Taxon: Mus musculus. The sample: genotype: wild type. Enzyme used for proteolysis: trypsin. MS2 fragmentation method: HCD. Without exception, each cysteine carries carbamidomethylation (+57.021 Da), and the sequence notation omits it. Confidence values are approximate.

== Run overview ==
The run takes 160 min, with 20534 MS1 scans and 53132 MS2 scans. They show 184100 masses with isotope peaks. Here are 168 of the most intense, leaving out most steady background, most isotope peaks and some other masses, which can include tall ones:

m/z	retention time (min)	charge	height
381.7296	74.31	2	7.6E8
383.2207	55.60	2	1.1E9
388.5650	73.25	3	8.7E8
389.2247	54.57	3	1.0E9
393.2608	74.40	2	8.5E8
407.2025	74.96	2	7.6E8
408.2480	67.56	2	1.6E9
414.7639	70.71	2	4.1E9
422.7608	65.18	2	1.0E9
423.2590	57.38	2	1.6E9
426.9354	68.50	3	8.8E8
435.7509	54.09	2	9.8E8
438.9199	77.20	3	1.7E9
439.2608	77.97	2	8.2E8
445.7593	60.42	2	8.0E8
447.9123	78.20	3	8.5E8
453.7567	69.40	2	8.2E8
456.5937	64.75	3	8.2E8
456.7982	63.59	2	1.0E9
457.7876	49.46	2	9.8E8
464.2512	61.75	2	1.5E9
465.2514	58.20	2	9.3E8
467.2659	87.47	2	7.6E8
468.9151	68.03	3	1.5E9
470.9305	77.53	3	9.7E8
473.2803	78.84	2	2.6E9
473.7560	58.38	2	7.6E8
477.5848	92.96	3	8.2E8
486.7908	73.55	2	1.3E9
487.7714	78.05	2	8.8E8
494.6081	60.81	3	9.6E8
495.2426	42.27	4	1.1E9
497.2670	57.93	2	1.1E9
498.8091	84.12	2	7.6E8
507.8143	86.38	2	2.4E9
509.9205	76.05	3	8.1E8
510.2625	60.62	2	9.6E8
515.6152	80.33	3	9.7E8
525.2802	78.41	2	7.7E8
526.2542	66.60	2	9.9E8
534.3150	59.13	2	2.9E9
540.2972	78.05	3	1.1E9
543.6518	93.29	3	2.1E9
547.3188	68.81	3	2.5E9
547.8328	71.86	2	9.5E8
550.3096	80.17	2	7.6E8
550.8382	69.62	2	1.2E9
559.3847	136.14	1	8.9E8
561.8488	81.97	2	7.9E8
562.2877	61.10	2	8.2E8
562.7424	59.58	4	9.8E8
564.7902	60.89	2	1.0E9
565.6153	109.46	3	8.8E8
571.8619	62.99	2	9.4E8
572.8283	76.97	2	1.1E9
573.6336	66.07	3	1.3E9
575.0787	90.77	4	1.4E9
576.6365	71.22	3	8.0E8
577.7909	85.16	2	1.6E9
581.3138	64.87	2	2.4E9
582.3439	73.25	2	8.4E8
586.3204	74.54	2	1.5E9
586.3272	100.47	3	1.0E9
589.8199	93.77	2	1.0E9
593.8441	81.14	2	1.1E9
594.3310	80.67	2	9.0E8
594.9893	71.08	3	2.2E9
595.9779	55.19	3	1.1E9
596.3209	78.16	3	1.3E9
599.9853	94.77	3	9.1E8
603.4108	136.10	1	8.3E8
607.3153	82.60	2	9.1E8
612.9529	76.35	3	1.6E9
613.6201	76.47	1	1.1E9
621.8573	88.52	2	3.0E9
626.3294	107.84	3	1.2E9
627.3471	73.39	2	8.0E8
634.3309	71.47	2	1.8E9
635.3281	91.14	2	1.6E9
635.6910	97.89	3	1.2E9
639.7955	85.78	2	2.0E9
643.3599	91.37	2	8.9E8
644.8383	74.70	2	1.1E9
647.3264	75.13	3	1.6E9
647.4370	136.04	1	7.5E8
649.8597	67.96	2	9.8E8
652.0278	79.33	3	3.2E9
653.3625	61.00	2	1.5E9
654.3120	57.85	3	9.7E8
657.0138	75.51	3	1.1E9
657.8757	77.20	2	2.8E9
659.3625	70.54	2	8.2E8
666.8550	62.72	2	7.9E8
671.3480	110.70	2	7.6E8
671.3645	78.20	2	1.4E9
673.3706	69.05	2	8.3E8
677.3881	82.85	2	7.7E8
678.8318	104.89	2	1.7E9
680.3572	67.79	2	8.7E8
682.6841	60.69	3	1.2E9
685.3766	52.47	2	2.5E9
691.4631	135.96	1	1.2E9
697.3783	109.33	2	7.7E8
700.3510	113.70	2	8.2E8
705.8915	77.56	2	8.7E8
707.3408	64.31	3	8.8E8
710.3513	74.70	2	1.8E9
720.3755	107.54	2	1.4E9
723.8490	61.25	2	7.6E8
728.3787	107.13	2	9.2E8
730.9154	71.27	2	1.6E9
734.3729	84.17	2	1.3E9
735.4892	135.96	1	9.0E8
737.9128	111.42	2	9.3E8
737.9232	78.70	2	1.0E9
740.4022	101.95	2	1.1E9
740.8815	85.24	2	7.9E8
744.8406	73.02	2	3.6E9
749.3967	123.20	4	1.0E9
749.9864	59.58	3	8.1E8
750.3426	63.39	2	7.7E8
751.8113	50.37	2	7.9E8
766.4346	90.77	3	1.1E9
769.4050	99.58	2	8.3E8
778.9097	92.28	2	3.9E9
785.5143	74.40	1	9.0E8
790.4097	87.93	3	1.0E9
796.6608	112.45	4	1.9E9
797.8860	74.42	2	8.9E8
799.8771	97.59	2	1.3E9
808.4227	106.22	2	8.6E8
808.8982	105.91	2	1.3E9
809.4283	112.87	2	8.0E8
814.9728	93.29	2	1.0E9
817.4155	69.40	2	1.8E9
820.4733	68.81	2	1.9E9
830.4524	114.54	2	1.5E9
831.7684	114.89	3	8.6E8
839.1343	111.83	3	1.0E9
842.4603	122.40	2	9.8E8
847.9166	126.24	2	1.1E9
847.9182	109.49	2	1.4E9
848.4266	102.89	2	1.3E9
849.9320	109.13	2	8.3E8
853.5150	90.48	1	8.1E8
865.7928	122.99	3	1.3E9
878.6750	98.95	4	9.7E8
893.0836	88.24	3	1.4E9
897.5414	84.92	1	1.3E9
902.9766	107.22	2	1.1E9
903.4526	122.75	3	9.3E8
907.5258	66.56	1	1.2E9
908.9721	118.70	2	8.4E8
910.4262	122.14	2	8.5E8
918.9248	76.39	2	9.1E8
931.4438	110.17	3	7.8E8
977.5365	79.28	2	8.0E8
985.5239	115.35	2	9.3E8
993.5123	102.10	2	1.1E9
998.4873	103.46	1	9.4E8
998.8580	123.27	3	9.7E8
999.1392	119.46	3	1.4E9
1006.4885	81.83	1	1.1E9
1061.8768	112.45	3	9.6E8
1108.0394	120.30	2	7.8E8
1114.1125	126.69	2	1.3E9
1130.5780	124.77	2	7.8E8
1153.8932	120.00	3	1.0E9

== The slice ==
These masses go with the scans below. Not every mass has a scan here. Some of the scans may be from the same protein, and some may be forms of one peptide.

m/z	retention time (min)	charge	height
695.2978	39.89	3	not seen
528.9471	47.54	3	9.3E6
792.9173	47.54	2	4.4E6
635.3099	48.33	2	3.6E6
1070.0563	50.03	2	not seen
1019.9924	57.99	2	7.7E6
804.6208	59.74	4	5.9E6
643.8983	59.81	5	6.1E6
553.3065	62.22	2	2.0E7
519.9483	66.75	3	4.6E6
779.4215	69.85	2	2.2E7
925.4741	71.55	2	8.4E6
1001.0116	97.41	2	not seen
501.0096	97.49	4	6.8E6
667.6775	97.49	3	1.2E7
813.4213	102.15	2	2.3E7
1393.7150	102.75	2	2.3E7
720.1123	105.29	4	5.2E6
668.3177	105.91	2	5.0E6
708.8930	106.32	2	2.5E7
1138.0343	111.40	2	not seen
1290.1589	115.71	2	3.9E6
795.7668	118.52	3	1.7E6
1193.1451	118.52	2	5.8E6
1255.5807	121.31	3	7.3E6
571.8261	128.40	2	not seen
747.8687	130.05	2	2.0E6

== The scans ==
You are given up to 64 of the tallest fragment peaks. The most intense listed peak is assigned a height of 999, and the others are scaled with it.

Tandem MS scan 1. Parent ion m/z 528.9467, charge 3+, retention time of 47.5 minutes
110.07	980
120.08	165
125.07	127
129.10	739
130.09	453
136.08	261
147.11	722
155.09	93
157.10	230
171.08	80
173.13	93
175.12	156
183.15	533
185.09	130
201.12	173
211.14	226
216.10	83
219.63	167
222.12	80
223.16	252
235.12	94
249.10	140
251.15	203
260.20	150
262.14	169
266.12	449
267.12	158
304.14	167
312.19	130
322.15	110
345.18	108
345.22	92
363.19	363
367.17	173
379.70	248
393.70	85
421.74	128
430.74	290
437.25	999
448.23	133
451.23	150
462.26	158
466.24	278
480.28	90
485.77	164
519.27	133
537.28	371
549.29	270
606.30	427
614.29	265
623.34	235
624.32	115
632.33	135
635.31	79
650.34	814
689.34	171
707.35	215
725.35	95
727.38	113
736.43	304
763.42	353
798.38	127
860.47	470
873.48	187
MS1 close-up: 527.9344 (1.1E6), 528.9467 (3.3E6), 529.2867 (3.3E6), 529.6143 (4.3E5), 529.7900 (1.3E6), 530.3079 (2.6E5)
Call: HQTVASTPLTSVTDK
Chance of being right: 99%
From: Anillin (Anln, Q8K298)
Peak labels: 110.07 immonium H, 129.10 y1-H2O, 130.09 y1-NH3, 147.11 y1, 173.13 int TV-CO, 183.15 int PL-CO, 201.12 int TV, 211.14 int PL, 249.10 b2-NH3, 262.14 y2, 266.12 b2, 312.19 int TPL, 345.18 y3-H2O, 363.19 y3, 367.17 b3, 421.74 y8-H2O²⁺, 430.74 y8²⁺, 448.23 b4-H2O, 462.26 y4, 466.24 b4, 537.28 b5, 549.29 y5, 606.30 b6-H2O, 632.33 y6-H2O, 650.34 y6, 707.35 b7-H2O, 725.35 b7, 763.42 y7, 860.47 y8

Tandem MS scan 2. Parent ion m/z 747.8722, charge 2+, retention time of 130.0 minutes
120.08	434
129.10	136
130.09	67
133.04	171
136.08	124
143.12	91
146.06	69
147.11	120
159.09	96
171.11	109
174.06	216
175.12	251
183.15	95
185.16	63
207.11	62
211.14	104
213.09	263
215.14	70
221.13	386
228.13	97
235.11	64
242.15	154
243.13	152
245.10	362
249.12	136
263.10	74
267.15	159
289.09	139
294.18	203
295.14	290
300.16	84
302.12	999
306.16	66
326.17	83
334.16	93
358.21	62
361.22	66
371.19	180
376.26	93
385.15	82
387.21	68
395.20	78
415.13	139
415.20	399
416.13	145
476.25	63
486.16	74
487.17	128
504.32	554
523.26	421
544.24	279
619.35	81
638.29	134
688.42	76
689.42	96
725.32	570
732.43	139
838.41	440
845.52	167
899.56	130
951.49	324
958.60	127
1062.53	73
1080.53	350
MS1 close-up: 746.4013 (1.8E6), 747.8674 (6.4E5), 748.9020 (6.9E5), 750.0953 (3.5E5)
Call: (+42.01)-MAGLELLSDQGYR
Chance of being right: 90%
From: Exosome complex component RRP41 (Exosc4, Q921I9)
Peak labels: 136.08 immonium Y, 143.12 int GL-CO, 146.06 a1, 171.11 int GL, 174.06 b1, 175.12 y1, 215.14 int LE-CO, 242.15 int AGL, 243.13 int LE, 245.10 b2, 300.16 int GLE, 302.12 b3, 371.19 int AGLE, 387.21 a4, 395.20 y3, 415.20 b4, 476.25 y8²⁺, 523.26 y4, 544.24 b5, 638.29 y5, 725.32 y6, 838.41 y7, 951.49 y8, 1062.53 y9-H2O, 1080.53 y9

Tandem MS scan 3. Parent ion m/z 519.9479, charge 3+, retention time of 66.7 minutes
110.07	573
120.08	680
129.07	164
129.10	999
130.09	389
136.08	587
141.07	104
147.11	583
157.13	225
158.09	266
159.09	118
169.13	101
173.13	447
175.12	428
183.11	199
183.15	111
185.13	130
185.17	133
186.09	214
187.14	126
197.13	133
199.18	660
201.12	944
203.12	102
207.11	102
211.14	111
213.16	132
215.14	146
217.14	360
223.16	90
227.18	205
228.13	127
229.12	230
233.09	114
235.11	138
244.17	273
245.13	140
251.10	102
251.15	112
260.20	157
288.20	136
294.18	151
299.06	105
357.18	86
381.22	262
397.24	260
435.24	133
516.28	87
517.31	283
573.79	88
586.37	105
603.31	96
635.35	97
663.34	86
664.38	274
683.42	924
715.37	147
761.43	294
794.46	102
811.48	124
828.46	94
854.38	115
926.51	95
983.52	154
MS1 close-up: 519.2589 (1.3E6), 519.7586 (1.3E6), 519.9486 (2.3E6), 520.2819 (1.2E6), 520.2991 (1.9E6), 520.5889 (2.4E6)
Call: LLNAYDEHQTLLK
Chance of being right: 99%
From: Pre-mRNA-processing factor 39 (Prpf39, Q8K2Z2)
Peak labels: 110.07 immonium H, 129.10 y1-H2O, 130.09 y1-NH3, 136.08 immonium Y, 147.11 y1, 187.14 y3²⁺, 199.18 a2, 227.18 b2, 260.20 y2, 573.79 y9²⁺, 983.52 y8

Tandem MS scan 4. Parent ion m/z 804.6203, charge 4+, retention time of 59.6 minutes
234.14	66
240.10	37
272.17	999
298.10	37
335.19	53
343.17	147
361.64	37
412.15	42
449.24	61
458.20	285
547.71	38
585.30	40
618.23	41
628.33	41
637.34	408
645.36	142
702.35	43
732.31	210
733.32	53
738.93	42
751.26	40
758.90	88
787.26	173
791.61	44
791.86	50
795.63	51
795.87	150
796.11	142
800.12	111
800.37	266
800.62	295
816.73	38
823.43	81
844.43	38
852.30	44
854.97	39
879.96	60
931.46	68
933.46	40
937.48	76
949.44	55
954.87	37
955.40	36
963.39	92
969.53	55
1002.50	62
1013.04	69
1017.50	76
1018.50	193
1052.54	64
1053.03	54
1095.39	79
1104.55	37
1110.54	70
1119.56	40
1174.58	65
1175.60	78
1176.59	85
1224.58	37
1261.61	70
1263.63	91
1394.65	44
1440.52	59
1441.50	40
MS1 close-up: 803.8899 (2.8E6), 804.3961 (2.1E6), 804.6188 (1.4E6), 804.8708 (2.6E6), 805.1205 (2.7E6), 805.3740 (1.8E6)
Call: QGEDNSHTQDTEDLEKDTREELPVNTSK
Chance of being right: 90%
From: Protein LYRIC (Mtdh, Q80WJ7)
Peak labels: 234.14 y2, 298.10 b3-NH3, 335.19 y3, 412.15 b4-H2O, 449.24 y4, 547.71 b10-H2O²⁺, 628.33 y6-NH3, 637.34 y11²⁺, 645.36 y6, 751.26 b7-NH3, 758.90 y13²⁺, 800.12 precursor-H2O⁴⁺, 800.37 precursor-NH3⁴⁺, 800.62 precursor-NH3⁴⁺ iso1, 816.73 y21³⁺, 823.43 y14²⁺, 852.30 b8-NH3, 879.96 y15²⁺, 937.48 y16²⁺, 963.39 b17-NH3²⁺, 1052.54 y18²⁺, 1095.39 b10-NH3, 1224.58 y21²⁺, 1440.52 b13-NH3

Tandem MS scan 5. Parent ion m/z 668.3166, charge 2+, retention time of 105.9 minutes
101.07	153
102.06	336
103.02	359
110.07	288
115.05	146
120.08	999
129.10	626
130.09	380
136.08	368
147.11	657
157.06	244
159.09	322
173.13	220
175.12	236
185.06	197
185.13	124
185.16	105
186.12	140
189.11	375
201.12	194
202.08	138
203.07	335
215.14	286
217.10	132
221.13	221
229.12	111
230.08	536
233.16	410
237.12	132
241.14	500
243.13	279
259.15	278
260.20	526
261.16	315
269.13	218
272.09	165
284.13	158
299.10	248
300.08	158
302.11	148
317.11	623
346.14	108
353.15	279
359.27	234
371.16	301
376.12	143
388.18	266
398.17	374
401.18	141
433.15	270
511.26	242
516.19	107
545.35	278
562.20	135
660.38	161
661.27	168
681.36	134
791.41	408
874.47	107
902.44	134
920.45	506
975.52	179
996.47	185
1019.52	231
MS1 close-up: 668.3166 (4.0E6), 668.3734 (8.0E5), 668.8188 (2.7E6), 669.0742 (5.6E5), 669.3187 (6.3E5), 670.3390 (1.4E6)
Call: (+27.99)-SNSVEMDWVLK
Chance of being right: 90%
From: Heterogeneous nuclear ribonucleoprotein H2 (Hnrnph2, P70333)
Peak labels: 102.06 immonium E, 129.10 y1-H2O, 130.09 y1-NH3, 147.11 y1, 159.09 immonium W, 202.08 a2, 230.08 b2, 260.20 y2, 299.10 b3-H2O, 300.08 b3-NH3, 317.11 b3, 359.27 y3, 376.12 int EMD, 401.18 int DWV, 433.15 int MDW, 545.35 y4, 562.20 int EMDW, 660.38 y5, 791.41 y6, 902.44 y7-H2O, 920.45 y7, 1019.52 y8

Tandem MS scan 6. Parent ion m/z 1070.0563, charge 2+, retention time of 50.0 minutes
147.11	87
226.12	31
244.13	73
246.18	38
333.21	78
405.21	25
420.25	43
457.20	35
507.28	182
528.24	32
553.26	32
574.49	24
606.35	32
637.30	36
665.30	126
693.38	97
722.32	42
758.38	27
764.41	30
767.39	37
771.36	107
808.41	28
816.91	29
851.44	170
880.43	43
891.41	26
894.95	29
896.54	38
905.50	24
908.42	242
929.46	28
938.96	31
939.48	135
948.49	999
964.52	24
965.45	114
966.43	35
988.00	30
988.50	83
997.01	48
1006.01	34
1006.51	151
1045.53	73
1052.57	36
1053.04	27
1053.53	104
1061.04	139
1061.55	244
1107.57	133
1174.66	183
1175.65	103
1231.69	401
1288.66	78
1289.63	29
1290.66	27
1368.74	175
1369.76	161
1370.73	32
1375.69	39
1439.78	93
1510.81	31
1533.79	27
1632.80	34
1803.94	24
Call: KDPSSNAAHGPLLSASVSSSVK
Chance of being right: 99%
From: Anillin (Anln, Q8K298)
Peak labels: 147.11 y1, 226.12 b2-H2O, 244.13 b2, 246.18 y2, 333.21 y3, 420.25 y4, 457.20 int PSSNA, 507.28 y5, 528.24 int PSSNAA, 606.35 y6, 693.38 y7, 758.38 b16-H2O²⁺, 764.41 y8, 767.39 b16²⁺, 771.36 b8, 808.41 b17-NH3²⁺, 816.91 b17²⁺, 851.44 y9, 880.43 a9, 891.41 b9-NH3, 894.95 b19-H2O²⁺, 908.42 b9, 938.96 b20-NH3²⁺, 939.48 y20-H2O²⁺, 948.49 y20²⁺, 964.52 y10, 965.45 b10, 988.00 b21-H2O²⁺, 988.50 b21-NH3²⁺, 997.01 b21²⁺, 1006.01 y21²⁺, 1061.04 precursor-H2O²⁺, 1061.55 precursor-NH3²⁺, 1174.66 y12, 1231.69 y13, 1288.66 b13, 1368.74 y14, 1375.69 b14, 1439.78 y15, 1510.81 y16, 1533.79 b16

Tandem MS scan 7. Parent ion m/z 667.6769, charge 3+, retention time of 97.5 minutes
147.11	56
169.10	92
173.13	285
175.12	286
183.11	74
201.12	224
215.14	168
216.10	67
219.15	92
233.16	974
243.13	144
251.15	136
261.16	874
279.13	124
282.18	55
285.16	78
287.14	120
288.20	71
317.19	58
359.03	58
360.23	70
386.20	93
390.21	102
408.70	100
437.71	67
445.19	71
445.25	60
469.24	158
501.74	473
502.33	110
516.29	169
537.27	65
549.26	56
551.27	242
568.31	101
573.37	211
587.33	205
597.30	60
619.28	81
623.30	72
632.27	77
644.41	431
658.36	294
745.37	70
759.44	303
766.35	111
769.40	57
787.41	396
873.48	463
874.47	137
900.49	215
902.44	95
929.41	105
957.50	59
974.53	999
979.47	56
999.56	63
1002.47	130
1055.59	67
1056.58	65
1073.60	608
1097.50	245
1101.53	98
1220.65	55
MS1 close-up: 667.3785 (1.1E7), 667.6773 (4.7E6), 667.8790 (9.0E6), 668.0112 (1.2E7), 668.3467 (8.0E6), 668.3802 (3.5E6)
Call: LHEDHLEQVLEAAAQAAR
Chance of being right: 99%
From: Exosome complex component RRP41 (Exosc4, Q921I9)
Peak labels: 175.12 y1, 251.15 b2, 317.19 y3, 437.71 b7²⁺, 445.25 y4, 501.74 b8²⁺, 516.29 y5, 551.27 b9²⁺, 587.33 y6, 632.27 b5, 658.36 y7, 745.37 b6, 769.40 y8-H2O, 787.41 y8, 900.49 y9, 999.56 y10, 1002.47 b8, 1101.53 b9

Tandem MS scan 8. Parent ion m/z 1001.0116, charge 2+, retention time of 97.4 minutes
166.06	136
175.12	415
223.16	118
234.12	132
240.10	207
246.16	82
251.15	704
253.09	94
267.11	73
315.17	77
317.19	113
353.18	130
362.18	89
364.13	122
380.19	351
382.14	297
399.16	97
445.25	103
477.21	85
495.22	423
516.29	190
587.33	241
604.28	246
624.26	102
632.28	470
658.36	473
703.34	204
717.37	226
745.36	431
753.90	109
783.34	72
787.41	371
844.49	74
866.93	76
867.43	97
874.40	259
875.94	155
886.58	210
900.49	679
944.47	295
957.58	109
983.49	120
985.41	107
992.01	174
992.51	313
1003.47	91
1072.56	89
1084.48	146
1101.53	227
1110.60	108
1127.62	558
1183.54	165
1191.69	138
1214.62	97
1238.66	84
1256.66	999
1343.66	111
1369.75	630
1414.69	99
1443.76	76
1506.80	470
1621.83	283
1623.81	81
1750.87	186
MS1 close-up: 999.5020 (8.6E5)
The same neutral mass as scan 7, at another charge and at about the same time. The peaks in common include scan 7's y1, y3, y4, y5, y6, y7, y8 and y9.
Call: LHEDHLEQVLEAAAQAAR
Chance of being right: 99%
From: Exosome complex component RRP41 (Exosc4, Q921I9)
Peak labels: 175.12 y1, 223.16 a2, 246.16 y2, 251.15 b2, 253.09 int DH, 267.11 int HE, 317.19 y3, 362.18 b3-H2O, 364.13 int HED-H2O, 380.19 b3, 382.14 int HED, 445.25 y4, 477.21 b4-H2O, 495.22 b4, 516.29 y5, 587.33 y6, 604.28 a5, 632.28 b5, 658.36 y7, 717.37 a6, 745.36 b6, 753.90 y14²⁺, 787.41 y8, 866.93 y16-H2O²⁺, 867.43 y16-NH3²⁺, 874.40 b7, 875.94 y16²⁺, 900.49 y9, 944.47 y17²⁺, 992.01 precursor-H2O²⁺, 992.51 precursor-NH3²⁺, 1101.53 b9, 1110.60 y11-NH3, 1127.62 y11, 1214.62 b10, 1238.66 y12-H2O, 1256.66 y12, 1343.66 b11, 1369.75 y13, 1414.69 b12, 1506.80 y14, 1621.83 y15, 1750.87 y16

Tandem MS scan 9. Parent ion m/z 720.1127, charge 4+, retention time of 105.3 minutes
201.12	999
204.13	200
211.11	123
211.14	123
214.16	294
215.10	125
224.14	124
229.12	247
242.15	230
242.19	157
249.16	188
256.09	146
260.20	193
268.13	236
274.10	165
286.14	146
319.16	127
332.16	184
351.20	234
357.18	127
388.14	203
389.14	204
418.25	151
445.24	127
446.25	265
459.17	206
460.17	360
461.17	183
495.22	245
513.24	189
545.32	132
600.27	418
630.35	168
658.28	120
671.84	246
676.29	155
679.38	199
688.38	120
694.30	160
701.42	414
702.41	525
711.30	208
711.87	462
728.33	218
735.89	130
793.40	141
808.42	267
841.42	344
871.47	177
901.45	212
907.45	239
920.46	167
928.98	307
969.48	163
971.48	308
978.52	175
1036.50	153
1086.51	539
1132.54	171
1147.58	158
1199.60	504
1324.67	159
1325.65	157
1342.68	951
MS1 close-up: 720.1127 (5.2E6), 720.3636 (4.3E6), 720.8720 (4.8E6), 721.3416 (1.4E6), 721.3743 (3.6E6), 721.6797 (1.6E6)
Call: EVPSTASSYVDSALKPLYQLQSGHGDK
Chance of being right: 99%
From: Conserved oligomeric Golgi complex subunit 2 (Cog2, Q921L5)
Peak labels: 201.12 a2, 211.11 b2-H2O, 229.12 b2, 256.09 int DSA-H2O, 268.13 int PST-H2O, 274.10 int DSA, 286.14 int PST, 319.16 y3, 357.18 int PSTA, 513.24 y5, 600.27 y6, 671.84 y12²⁺, 711.30 y7-NH3, 728.33 y7, 735.89 y13²⁺, 841.42 y8, 871.47 y16²⁺, 920.46 y17-NH3²⁺, 928.98 y17²⁺, 969.48 y9, 978.52 y18²⁺, 1132.54 y10, 1324.67 y12-H2O, 1325.65 y12-NH3, 1342.68 y12

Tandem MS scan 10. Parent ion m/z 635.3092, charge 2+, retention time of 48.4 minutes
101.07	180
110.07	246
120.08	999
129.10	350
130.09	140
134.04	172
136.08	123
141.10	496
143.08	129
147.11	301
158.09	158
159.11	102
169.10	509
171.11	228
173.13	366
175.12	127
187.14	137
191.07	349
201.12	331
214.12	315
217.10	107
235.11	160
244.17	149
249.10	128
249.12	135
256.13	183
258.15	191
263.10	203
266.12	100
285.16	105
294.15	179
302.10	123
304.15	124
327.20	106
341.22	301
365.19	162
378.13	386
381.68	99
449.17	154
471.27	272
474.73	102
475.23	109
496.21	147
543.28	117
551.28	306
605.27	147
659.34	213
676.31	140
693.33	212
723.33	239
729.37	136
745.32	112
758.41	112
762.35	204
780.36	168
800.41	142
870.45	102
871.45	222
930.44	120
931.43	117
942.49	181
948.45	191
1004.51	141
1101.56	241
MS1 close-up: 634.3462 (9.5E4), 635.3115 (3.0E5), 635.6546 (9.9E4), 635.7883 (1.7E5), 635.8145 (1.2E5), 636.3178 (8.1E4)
Call: QHVQEASVSLGD
Chance of being right: 99%
From: Exosome complex component RRP41 (Exosc4, Q921I9)
Peak labels: 101.07 a1, 110.07 immonium H, 134.04 y1, 191.07 y2, 249.10 b2-NH3, 258.15 int ASV, 266.12 b2, 304.15 y3, 365.19 b3, 381.68 b7-H2O²⁺, 474.73 b9-H2O²⁺, 475.23 b9-H2O²⁺ iso1, 605.27 b5-NH3, 676.31 b6-NH3, 693.33 b6, 762.35 b7-H2O, 780.36 b7, 948.45 b9-H2O

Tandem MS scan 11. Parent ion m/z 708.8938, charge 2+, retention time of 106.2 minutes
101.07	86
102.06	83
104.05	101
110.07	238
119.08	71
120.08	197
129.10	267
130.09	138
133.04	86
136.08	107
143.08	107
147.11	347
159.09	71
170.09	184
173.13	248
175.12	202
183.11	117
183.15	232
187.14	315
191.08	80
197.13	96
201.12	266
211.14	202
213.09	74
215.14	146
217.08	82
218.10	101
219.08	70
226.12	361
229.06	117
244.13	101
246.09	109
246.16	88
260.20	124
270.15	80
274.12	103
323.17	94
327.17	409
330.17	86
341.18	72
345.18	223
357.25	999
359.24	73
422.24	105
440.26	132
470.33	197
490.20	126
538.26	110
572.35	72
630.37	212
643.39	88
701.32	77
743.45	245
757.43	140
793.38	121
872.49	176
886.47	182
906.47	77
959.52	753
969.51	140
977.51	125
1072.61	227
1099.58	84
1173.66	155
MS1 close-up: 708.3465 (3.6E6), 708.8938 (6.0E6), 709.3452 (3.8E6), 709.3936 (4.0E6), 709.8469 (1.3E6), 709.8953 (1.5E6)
Call: GSVTLSEICLPLK
Chance of being right: 99%
From: Anillin (Anln, Q8K298)
Peak labels: 102.06 immonium E, 129.10 y1-H2O, 130.09 y1-NH3, 133.04 immonium C(cam), 147.11 y1, 173.13 int VT-CO, 183.11 int VT-H2O, 183.15 int LP-CO, 187.14 int TL-CO, 197.13 int TL-H2O, 201.12 int VT, 211.14 int LP, 215.14 int TL, 217.08 int SE, 226.12 b3-H2O, 244.13 b3, 260.20 y2, 274.12 int IC, 327.17 b4-H2O, 330.17 int LSE, 345.18 b4, 357.25 y3, 470.33 y4, 490.20 int SEIC, 630.37 y5, 743.45 y6, 872.49 y7, 959.52 y8, 1072.61 y9, 1173.66 y10

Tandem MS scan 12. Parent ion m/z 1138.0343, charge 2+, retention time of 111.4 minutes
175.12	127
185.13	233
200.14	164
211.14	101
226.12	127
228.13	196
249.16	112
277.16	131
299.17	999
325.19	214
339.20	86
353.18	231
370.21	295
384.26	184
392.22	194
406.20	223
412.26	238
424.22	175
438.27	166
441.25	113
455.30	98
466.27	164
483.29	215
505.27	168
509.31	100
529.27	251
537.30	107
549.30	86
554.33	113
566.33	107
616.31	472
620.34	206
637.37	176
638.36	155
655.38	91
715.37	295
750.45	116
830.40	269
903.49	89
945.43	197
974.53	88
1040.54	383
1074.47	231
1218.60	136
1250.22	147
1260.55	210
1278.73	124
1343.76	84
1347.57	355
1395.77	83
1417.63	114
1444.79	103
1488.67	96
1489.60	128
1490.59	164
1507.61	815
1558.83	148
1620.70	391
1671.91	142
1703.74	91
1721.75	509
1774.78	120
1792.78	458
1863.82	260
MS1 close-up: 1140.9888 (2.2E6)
Call: LANLAATICSWEDDVSHSSAK
Chance of being right: 99%
From: Anillin (Anln, Q8K298)
Peak labels: 185.13 b2, 200.14 y2-H2O, 228.13 int NL, 299.17 b3, 370.21 int ANLA, 384.26 a4, 392.22 y4, 412.26 b4, 455.30 a5, 466.27 b5-NH3, 483.29 b5, 529.27 y5, 537.30 b6-NH3, 554.33 b6, 616.31 y6, 637.37 b7-H2O, 638.36 b7-NH3, 655.38 b7, 715.37 y7, 750.45 b8-H2O, 830.40 y8, 945.43 y9, 1074.47 y10, 1260.55 y11, 1347.57 y12, 1489.60 y13-H2O, 1490.59 y13-NH3, 1507.61 y13, 1620.70 y14, 1703.74 y15-H2O, 1721.75 y15, 1774.78 y16-H2O, 1792.78 y16, 1863.82 y17

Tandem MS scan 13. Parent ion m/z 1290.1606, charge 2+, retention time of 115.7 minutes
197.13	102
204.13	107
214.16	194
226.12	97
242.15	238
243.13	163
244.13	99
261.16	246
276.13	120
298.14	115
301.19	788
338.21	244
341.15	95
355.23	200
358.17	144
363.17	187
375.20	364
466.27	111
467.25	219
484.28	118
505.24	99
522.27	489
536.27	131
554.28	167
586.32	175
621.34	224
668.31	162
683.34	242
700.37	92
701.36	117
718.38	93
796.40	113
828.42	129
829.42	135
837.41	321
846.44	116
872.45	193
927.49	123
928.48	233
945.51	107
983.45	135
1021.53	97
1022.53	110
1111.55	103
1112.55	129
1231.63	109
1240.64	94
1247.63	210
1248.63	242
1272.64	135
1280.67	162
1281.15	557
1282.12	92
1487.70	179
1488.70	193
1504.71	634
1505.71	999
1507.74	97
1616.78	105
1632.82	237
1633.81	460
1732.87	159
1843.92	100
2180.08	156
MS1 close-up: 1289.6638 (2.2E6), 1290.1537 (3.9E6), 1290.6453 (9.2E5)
Call: no confident match

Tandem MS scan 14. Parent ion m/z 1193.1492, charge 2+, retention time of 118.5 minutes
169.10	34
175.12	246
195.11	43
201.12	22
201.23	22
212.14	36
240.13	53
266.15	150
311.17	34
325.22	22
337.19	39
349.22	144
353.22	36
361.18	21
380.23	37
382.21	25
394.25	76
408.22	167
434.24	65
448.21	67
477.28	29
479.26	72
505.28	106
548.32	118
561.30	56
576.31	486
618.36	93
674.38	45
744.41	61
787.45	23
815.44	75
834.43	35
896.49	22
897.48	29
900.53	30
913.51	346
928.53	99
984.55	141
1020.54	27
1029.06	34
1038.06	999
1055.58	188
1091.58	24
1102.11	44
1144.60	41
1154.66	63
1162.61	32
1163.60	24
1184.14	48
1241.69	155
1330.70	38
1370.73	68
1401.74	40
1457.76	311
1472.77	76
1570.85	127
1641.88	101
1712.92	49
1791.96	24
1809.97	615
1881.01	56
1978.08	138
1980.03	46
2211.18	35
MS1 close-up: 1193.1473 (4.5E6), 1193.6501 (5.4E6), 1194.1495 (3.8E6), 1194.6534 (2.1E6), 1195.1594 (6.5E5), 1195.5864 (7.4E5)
Call: (-17.03)-QAKPPAPAAISESVAAPAALLSADR
Chance of being right: 99%
From: Anillin (Anln, Q8K298)
Peak labels: 169.10 int PA, 175.12 y1, 195.11 int PP, 240.13 int APA, 266.15 int PPA, 311.17 b3, 337.19 int PAPA, 353.22 int PAAI, 361.18 y3, 380.23 a4, 394.25 int AKPP, 408.22 b4, 434.24 int PPAPA, 448.21 y4, 477.28 a5, 505.28 b5, 548.32 a6, 561.30 y5, 576.31 b6, 674.38 y6, 744.41 b8, 787.45 a9, 815.44 b9, 896.49 y9-NH3, 900.53 a10, 913.51 y9, 928.53 b10, 984.55 y10, 1029.06 y22-H2O²⁺, 1038.06 y22²⁺, 1055.58 y11, 1102.11 y23²⁺, 1144.60 b12, 1154.66 y12, 1184.14 precursor-H2O²⁺, 1241.69 y13, 1330.70 b14, 1370.73 y14, 1401.74 b15, 1457.76 y15, 1472.77 b16, 1570.85 y16, 1641.88 y17, 1712.92 y18, 1791.96 y19-H2O, 1809.97 y19, 1881.01 y20, 1978.08 y21, 2211.18 b24

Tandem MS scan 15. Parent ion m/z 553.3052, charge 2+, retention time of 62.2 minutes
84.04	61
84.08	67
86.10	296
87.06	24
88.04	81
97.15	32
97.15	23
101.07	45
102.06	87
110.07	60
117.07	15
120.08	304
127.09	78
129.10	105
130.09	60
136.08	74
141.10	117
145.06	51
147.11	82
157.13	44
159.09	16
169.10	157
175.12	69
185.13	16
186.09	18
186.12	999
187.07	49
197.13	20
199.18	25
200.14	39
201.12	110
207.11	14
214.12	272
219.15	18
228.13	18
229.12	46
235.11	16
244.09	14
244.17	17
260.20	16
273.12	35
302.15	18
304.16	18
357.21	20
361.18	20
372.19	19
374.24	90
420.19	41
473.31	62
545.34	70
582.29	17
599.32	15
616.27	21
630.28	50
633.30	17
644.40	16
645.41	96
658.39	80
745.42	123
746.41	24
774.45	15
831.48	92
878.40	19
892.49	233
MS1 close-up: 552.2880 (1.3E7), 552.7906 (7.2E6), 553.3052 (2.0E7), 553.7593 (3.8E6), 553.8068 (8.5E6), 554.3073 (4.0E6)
Call: NVFSGQVNIK
Chance of being right: 99%
From: Anillin (Anln, Q8K298)
Peak labels: 84.04 immonium Q-NH3, 84.08 immonium K-NH3, 86.10 immonium L/I, 87.06 a1, 101.07 immonium Q, 117.07 int SG-CO, 120.08 immonium F, 129.10 y1-H2O, 130.09 y1-NH3, 145.06 int SG, 147.11 y1, 186.09 int GQ, 186.12 a2, 200.14 int QV-CO, 207.11 int FS-CO, 214.12 b2, 228.13 int QV, 235.11 int FS, 260.20 y2, 273.12 int SGQ, 357.21 y3-NH3, 372.19 int SGQV, 374.24 y3, 420.19 int FSGQ, 473.31 y4, 633.30 b6, 658.39 y6, 745.42 y7, 892.49 y8

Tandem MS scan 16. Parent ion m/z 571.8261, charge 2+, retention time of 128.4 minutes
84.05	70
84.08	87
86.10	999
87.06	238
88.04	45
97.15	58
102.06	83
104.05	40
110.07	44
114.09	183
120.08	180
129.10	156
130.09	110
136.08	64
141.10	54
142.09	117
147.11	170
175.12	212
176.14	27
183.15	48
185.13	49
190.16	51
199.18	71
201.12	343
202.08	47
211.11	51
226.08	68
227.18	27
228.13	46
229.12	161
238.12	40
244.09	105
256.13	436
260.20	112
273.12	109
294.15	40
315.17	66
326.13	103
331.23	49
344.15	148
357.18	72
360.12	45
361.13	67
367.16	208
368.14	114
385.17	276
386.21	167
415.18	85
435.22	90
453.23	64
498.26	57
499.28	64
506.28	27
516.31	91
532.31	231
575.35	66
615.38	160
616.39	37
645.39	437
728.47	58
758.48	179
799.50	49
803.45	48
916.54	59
Call: (+27.99)-INEILSNALK
Chance of being right: 80%
From: Heterogeneous nuclear ribonucleoprotein M (Hnrnpm, Q9D0E1), if the peptide is right
Peak labels: 84.05 immonium E-H2O, 84.08 immonium K-NH3, 86.10 immonium L/I, 87.06 immonium N, 102.06 immonium E, 114.09 a1, 129.10 y1-H2O, 130.09 y1-NH3, 142.09 b1, 147.11 y1, 185.13 int AL, 199.18 int IL-CO, 201.12 int LS, 202.08 int SN, 226.08 int NE-H2O, 227.18 int IL, 228.13 a2, 238.12 b2-H2O, 244.09 int NE, 256.13 b2, 260.20 y2, 273.12 int SNA, 315.17 int LSN, 331.23 y3, 357.18 a3, 367.16 b3-H2O, 368.14 b3-NH3, 385.17 b3, 498.26 b4, 532.31 y5, 645.39 y6, 758.48 y7

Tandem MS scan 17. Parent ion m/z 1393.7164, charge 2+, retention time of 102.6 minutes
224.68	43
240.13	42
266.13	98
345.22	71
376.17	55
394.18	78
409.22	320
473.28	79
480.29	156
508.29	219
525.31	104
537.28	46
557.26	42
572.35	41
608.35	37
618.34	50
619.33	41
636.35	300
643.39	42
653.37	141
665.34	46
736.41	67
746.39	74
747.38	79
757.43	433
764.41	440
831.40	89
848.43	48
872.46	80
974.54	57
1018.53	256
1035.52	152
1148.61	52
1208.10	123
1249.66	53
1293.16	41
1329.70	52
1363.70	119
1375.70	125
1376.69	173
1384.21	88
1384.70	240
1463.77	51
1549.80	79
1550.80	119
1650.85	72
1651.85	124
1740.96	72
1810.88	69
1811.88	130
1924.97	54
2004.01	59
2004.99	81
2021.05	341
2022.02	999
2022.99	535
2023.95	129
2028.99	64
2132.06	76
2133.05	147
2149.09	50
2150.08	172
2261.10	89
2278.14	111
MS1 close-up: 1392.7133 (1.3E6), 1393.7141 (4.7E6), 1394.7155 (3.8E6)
Call: VTGLHQQPLCTSVN(+0.98)TIYDNAVQGLR at M+1
Chance of being right: 80%
Competing matches: VTGLHQQPLCTSVNTIYDNAVQGLR at M+2 (confidence 10%)
Deamidation and a 13C precursor both add about 1 Da.
From: Leucine-rich repeat-containing protein 59 (Lrrc59, Q922Q8)
Peak labels (top candidate): 240.13 b3-H2O, 266.13 int HQ, 345.22 y3, 394.18 int HQQ, 409.22 int TGLH, 473.28 y4, 480.29 a5, 508.29 b5, 572.35 y5, 608.35 a6, 618.34 b6-H2O, 619.33 b6-NH3, 636.35 b6, 643.39 y6, 736.41 a7, 746.39 b7-H2O, 747.38 b7-NH3, 757.43 y7, 764.41 b7, 872.46 y8, 974.54 b9, 1035.52 y9, 1148.61 y10, 1208.10 y21²⁺, 1249.66 y11, 1293.16 y23²⁺, 1384.21 precursor-H2O²⁺, 1384.70 precursor-NH3²⁺, 1463.77 y13, 1550.80 y14, 1651.85 y15, 1811.88 y16, 1924.97 y17, 2004.01 y18-H2O, 2004.99 y18-NH3, 2022.02 y18, 2028.99 b18, 2132.06 y19-H2O, 2133.05 y19-NH3, 2150.08 y19, 2261.10 y20-NH3, 2278.14 y20

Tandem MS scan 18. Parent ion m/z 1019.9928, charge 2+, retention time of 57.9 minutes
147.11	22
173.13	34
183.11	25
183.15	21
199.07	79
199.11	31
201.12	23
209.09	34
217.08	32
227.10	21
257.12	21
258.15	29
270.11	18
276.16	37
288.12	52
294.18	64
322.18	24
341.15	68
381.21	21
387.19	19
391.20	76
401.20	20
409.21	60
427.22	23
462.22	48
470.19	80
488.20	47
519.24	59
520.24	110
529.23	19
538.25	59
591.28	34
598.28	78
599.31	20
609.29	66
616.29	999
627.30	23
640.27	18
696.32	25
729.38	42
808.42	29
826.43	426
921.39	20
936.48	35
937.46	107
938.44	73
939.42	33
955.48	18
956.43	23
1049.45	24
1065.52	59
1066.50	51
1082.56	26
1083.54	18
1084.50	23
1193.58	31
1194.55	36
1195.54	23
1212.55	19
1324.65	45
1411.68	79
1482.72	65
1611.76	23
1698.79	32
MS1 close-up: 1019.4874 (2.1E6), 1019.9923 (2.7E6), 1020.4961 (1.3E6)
Call: EPLSEASNQQQPLPGGEEK at M+1
Chance of being right: 99%
From: Anillin (Anln, Q8K298)
Peak labels: 147.11 y1, 173.13 int LS-CO, 183.11 int LS-H2O, 199.07 int SE-H2O, 199.11 a2, 201.12 int LS, 209.09 b2-H2O, 217.08 int SE, 227.10 b2, 257.12 int QQ, 258.15 y2-H2O, 270.11 int SEA-H2O, 276.16 y2, 288.12 int SEA, 322.18 b3-H2O, 341.15 int PGGE, 387.19 y3-H2O, 401.20 int LSEA, 409.21 b4-H2O, 427.22 b4, 462.22 y4, 470.19 int PGGEE, 519.24 y5, 520.24 y5 iso1, 538.25 b5-H2O, 598.28 y6-H2O, 599.31 a6, 609.29 b6-H2O, 616.29 y6, 627.30 b6, 696.32 b7-H2O, 729.38 y7, 808.42 y8-H2O, 826.43 y8, 936.48 y9-H2O, 937.46 y9-NH3, 956.43 b9, 1065.52 y10-NH3, 1082.56 y10, 1084.50 b10, 1193.58 y11-NH3, 1212.55 b11, 1324.65 y12, 1411.68 y13, 1482.72 y14, 1611.76 y15, 1698.79 y16

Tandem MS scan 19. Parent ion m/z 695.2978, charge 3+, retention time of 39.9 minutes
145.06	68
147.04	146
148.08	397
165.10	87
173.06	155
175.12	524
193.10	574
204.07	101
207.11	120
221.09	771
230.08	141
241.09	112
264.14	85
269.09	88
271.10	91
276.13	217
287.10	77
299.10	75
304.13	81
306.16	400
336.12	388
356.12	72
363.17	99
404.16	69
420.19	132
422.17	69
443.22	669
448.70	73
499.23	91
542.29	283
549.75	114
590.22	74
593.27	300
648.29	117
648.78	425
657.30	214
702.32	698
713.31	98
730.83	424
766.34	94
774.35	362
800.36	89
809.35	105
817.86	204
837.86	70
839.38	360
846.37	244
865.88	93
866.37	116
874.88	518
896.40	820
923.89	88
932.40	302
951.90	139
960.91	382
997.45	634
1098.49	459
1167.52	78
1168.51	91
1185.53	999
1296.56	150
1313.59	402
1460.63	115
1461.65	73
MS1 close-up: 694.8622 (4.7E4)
Call: YGDGGSSFQSTTGHCVHMR
Chance of being right: 99%
From: Heterogeneous nuclear ribonucleoprotein H2 (Hnrnph2, P70333)
Peak labels: 145.06 int GS, 173.06 int GD, 175.12 y1, 193.10 a2, 221.09 b2, 230.08 int GDG, 276.13 int FQ, 287.10 int GDGG, 306.16 y2, 336.12 b3, 363.17 int SFQ, 420.19 y6²⁺, 443.22 y3, 448.70 y7²⁺, 499.23 y8²⁺, 542.29 y4, 549.75 y9²⁺, 593.27 y10²⁺, 648.29 y11-H2O²⁺, 648.78 y11-NH3²⁺, 657.30 y11²⁺, 702.32 y5, 730.83 y12²⁺, 774.35 y13²⁺, 809.35 y14-NH3²⁺, 817.86 y14²⁺, 837.86 y15-NH3²⁺, 839.38 y6, 846.37 y15²⁺, 865.88 y16-H2O²⁺, 866.37 y16-NH3²⁺, 874.88 y16²⁺, 896.40 y7, 932.40 y17²⁺, 951.90 y18-H2O²⁺, 960.91 y18²⁺, 997.45 y8, 1098.49 y9, 1167.52 y10-H2O, 1185.53 y10, 1296.56 y11-NH3, 1313.59 y11

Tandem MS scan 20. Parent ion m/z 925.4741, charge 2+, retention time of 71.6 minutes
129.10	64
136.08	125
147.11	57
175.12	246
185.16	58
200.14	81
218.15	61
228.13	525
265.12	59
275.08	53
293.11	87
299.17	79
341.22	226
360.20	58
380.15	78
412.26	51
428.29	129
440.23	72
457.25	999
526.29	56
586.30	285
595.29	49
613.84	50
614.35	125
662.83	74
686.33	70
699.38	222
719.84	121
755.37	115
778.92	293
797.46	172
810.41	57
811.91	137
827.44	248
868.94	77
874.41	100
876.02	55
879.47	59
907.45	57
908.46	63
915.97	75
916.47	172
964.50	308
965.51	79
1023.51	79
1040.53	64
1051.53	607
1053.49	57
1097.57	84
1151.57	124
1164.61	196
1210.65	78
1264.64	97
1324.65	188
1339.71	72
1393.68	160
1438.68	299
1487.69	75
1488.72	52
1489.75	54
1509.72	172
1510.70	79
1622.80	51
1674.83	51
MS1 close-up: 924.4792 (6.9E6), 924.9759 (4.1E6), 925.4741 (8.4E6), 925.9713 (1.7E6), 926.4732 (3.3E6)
Call: INLANCISHQIEPANR
Chance of being right: 99%
From: Anillin (Anln, Q8K298)
Peak labels: 175.12 y1, 200.14 a2, 228.13 b2, 275.08 int NC, 299.17 int NLA, 341.22 b3, 360.20 y3, 412.26 b4, 440.23 y4-NH3, 457.25 y4, 526.29 b5, 586.30 y5, 662.83 y11²⁺, 686.33 b6, 699.38 y6, 719.84 y12²⁺, 755.37 y13²⁺, 810.41 y7-NH3, 811.91 y14²⁺, 827.44 y7, 868.94 y15²⁺, 916.47 precursor-H2O²⁺, 964.50 y8, 1023.51 b9, 1051.53 y9, 1151.57 b10, 1164.61 y10, 1264.64 b11, 1324.65 y11, 1393.68 b12, 1438.68 y12, 1509.72 y13, 1622.80 y14

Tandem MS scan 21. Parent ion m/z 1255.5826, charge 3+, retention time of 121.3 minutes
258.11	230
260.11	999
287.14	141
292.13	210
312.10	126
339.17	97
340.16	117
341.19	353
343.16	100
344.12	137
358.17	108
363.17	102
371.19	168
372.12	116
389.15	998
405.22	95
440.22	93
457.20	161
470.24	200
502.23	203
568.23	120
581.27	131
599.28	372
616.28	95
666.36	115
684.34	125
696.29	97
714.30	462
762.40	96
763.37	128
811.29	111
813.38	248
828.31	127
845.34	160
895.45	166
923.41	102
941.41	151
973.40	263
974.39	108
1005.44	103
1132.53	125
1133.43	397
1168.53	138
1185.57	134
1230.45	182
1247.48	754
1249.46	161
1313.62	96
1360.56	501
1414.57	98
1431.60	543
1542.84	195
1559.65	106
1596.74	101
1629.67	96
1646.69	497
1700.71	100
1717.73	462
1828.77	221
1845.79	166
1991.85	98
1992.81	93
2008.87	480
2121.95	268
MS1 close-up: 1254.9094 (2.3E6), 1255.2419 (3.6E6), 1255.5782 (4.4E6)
Call: MQELNNDINLQQTVIYQASQALNCCVDEEHGK at M+2
Chance of being right: 98%
From: Anillin (Anln, Q8K298)
Peak labels: 258.11 int QE, 260.11 b2, 287.14 int QAS, 292.13 int YQ, 340.16 int QQT-H2O, 341.19 y3, 343.16 int NDI, 344.12 int NND, 358.17 int QQT, 363.17 int YQA, 371.19 int QEL, 372.12 b3-NH3, 389.15 b3, 405.22 int IYQ, 470.24 y4, 502.23 b4, 581.27 y5-H2O, 599.28 y5, 616.28 b5, 696.29 y6-H2O, 714.30 y6, 813.38 y7, 828.31 b7-NH3, 845.34 b7, 923.41 y16²⁺, 941.41 b8-NH3, 973.40 y8, 1133.43 y9, 1168.53 b10-NH3, 1185.57 b10, 1230.45 y10-NH3, 1247.48 y10, 1313.62 b11, 1360.56 y11, 1414.57 y12-NH3, 1431.60 y12, 1559.65 y13, 1629.67 y14-NH3, 1646.69 y14, 1700.71 y15-NH3, 1717.73 y15, 1828.77 y16-NH3, 1845.79 y16, 1991.85 y17-NH3, 2008.87 y17, 2121.95 y18

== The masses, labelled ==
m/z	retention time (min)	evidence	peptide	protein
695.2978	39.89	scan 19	YGDGGSSFQSTTGHCVHMR	Hnrnph2
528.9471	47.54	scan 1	HQTVASTPLTSVTDK	Anln
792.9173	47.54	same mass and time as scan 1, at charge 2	HQTVASTPLTSVTDK	Anln
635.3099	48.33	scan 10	QHVQEASVSLGD	Exosc4
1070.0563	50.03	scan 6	KDPSSNAAHGPLLSASVSSSVK	Anln
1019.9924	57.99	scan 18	EPLSEASNQQQPLPGGEEK at M+1	Anln
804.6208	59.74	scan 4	QGEDNSHTQDTEDLEKDTREELPVNTSK	Mtdh
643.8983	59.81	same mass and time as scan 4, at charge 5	QGEDNSHTQDTEDLEKDTREELPVNTSK	Mtdh
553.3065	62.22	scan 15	NVFSGQVNIK	Anln
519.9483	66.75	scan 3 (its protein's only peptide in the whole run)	LLNAYDEHQTLLK	Prpf39 (rests on one peptide)
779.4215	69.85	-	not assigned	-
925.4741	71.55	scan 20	INLANCISHQIEPANR	Anln
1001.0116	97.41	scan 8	LHEDHLEQVLEAAAQAAR	Exosc4
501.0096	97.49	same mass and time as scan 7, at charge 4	LHEDHLEQVLEAAAQAAR	Exosc4
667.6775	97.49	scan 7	LHEDHLEQVLEAAAQAAR	Exosc4
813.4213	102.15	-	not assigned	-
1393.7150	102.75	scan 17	VTGLHQQPLCTSVN(+0.98)TIYDNAVQGLR at M+1 (uncertain)	Lrrc59
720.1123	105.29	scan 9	EVPSTASSYVDSALKPLYQLQSGHGDK	Cog2
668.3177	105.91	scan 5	(+27.99)-SNSVEMDWVLK	Hnrnph2
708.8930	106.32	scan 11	GSVTLSEICLPLK	Anln
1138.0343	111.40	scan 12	LANLAATICSWEDDVSHSSAK	Anln
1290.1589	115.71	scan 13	not assigned	-
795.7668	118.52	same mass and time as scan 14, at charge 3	(-17.03)-QAKPPAPAAISESVAAPAALLSADR	Anln
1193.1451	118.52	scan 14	(-17.03)-QAKPPAPAAISESVAAPAALLSADR	Anln
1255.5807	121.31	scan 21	MQELNNDINLQQTVIYQASQALNCCVDEEHGK at M+2	Anln
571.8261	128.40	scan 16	(+27.99)-INEILSNALK (uncertain)	Hnrnpm, if the peptide is right
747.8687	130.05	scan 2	(+42.01)-MAGLELLSDQGYR	Exosc4

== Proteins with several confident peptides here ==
- Scans 1, 6, 11, 12, 14, 15, 18, 20 and 21: 9 peptides of Anillin (Anln, Q8K298). These scans cover residues 42-60, 103-127, 200-220, 269-290, 472-486, 703-712, 715-746, 799-811 and 1029-1044 of its 1121 residues.
- Scans 2, 7, 8 and 10: 3 peptides of Exosome complex component RRP41 (Exosc4, Q921I9). These scans cover residues 1-13, 205-222 and 234-245 of its 245 residues.
- Scans 5 and 19: 2 peptides of Heterogeneous nuclear ribonucleoprotein H2 (Hnrnph2, P70333). These scans cover residues 88-98 and 276-294 of its 449 residues.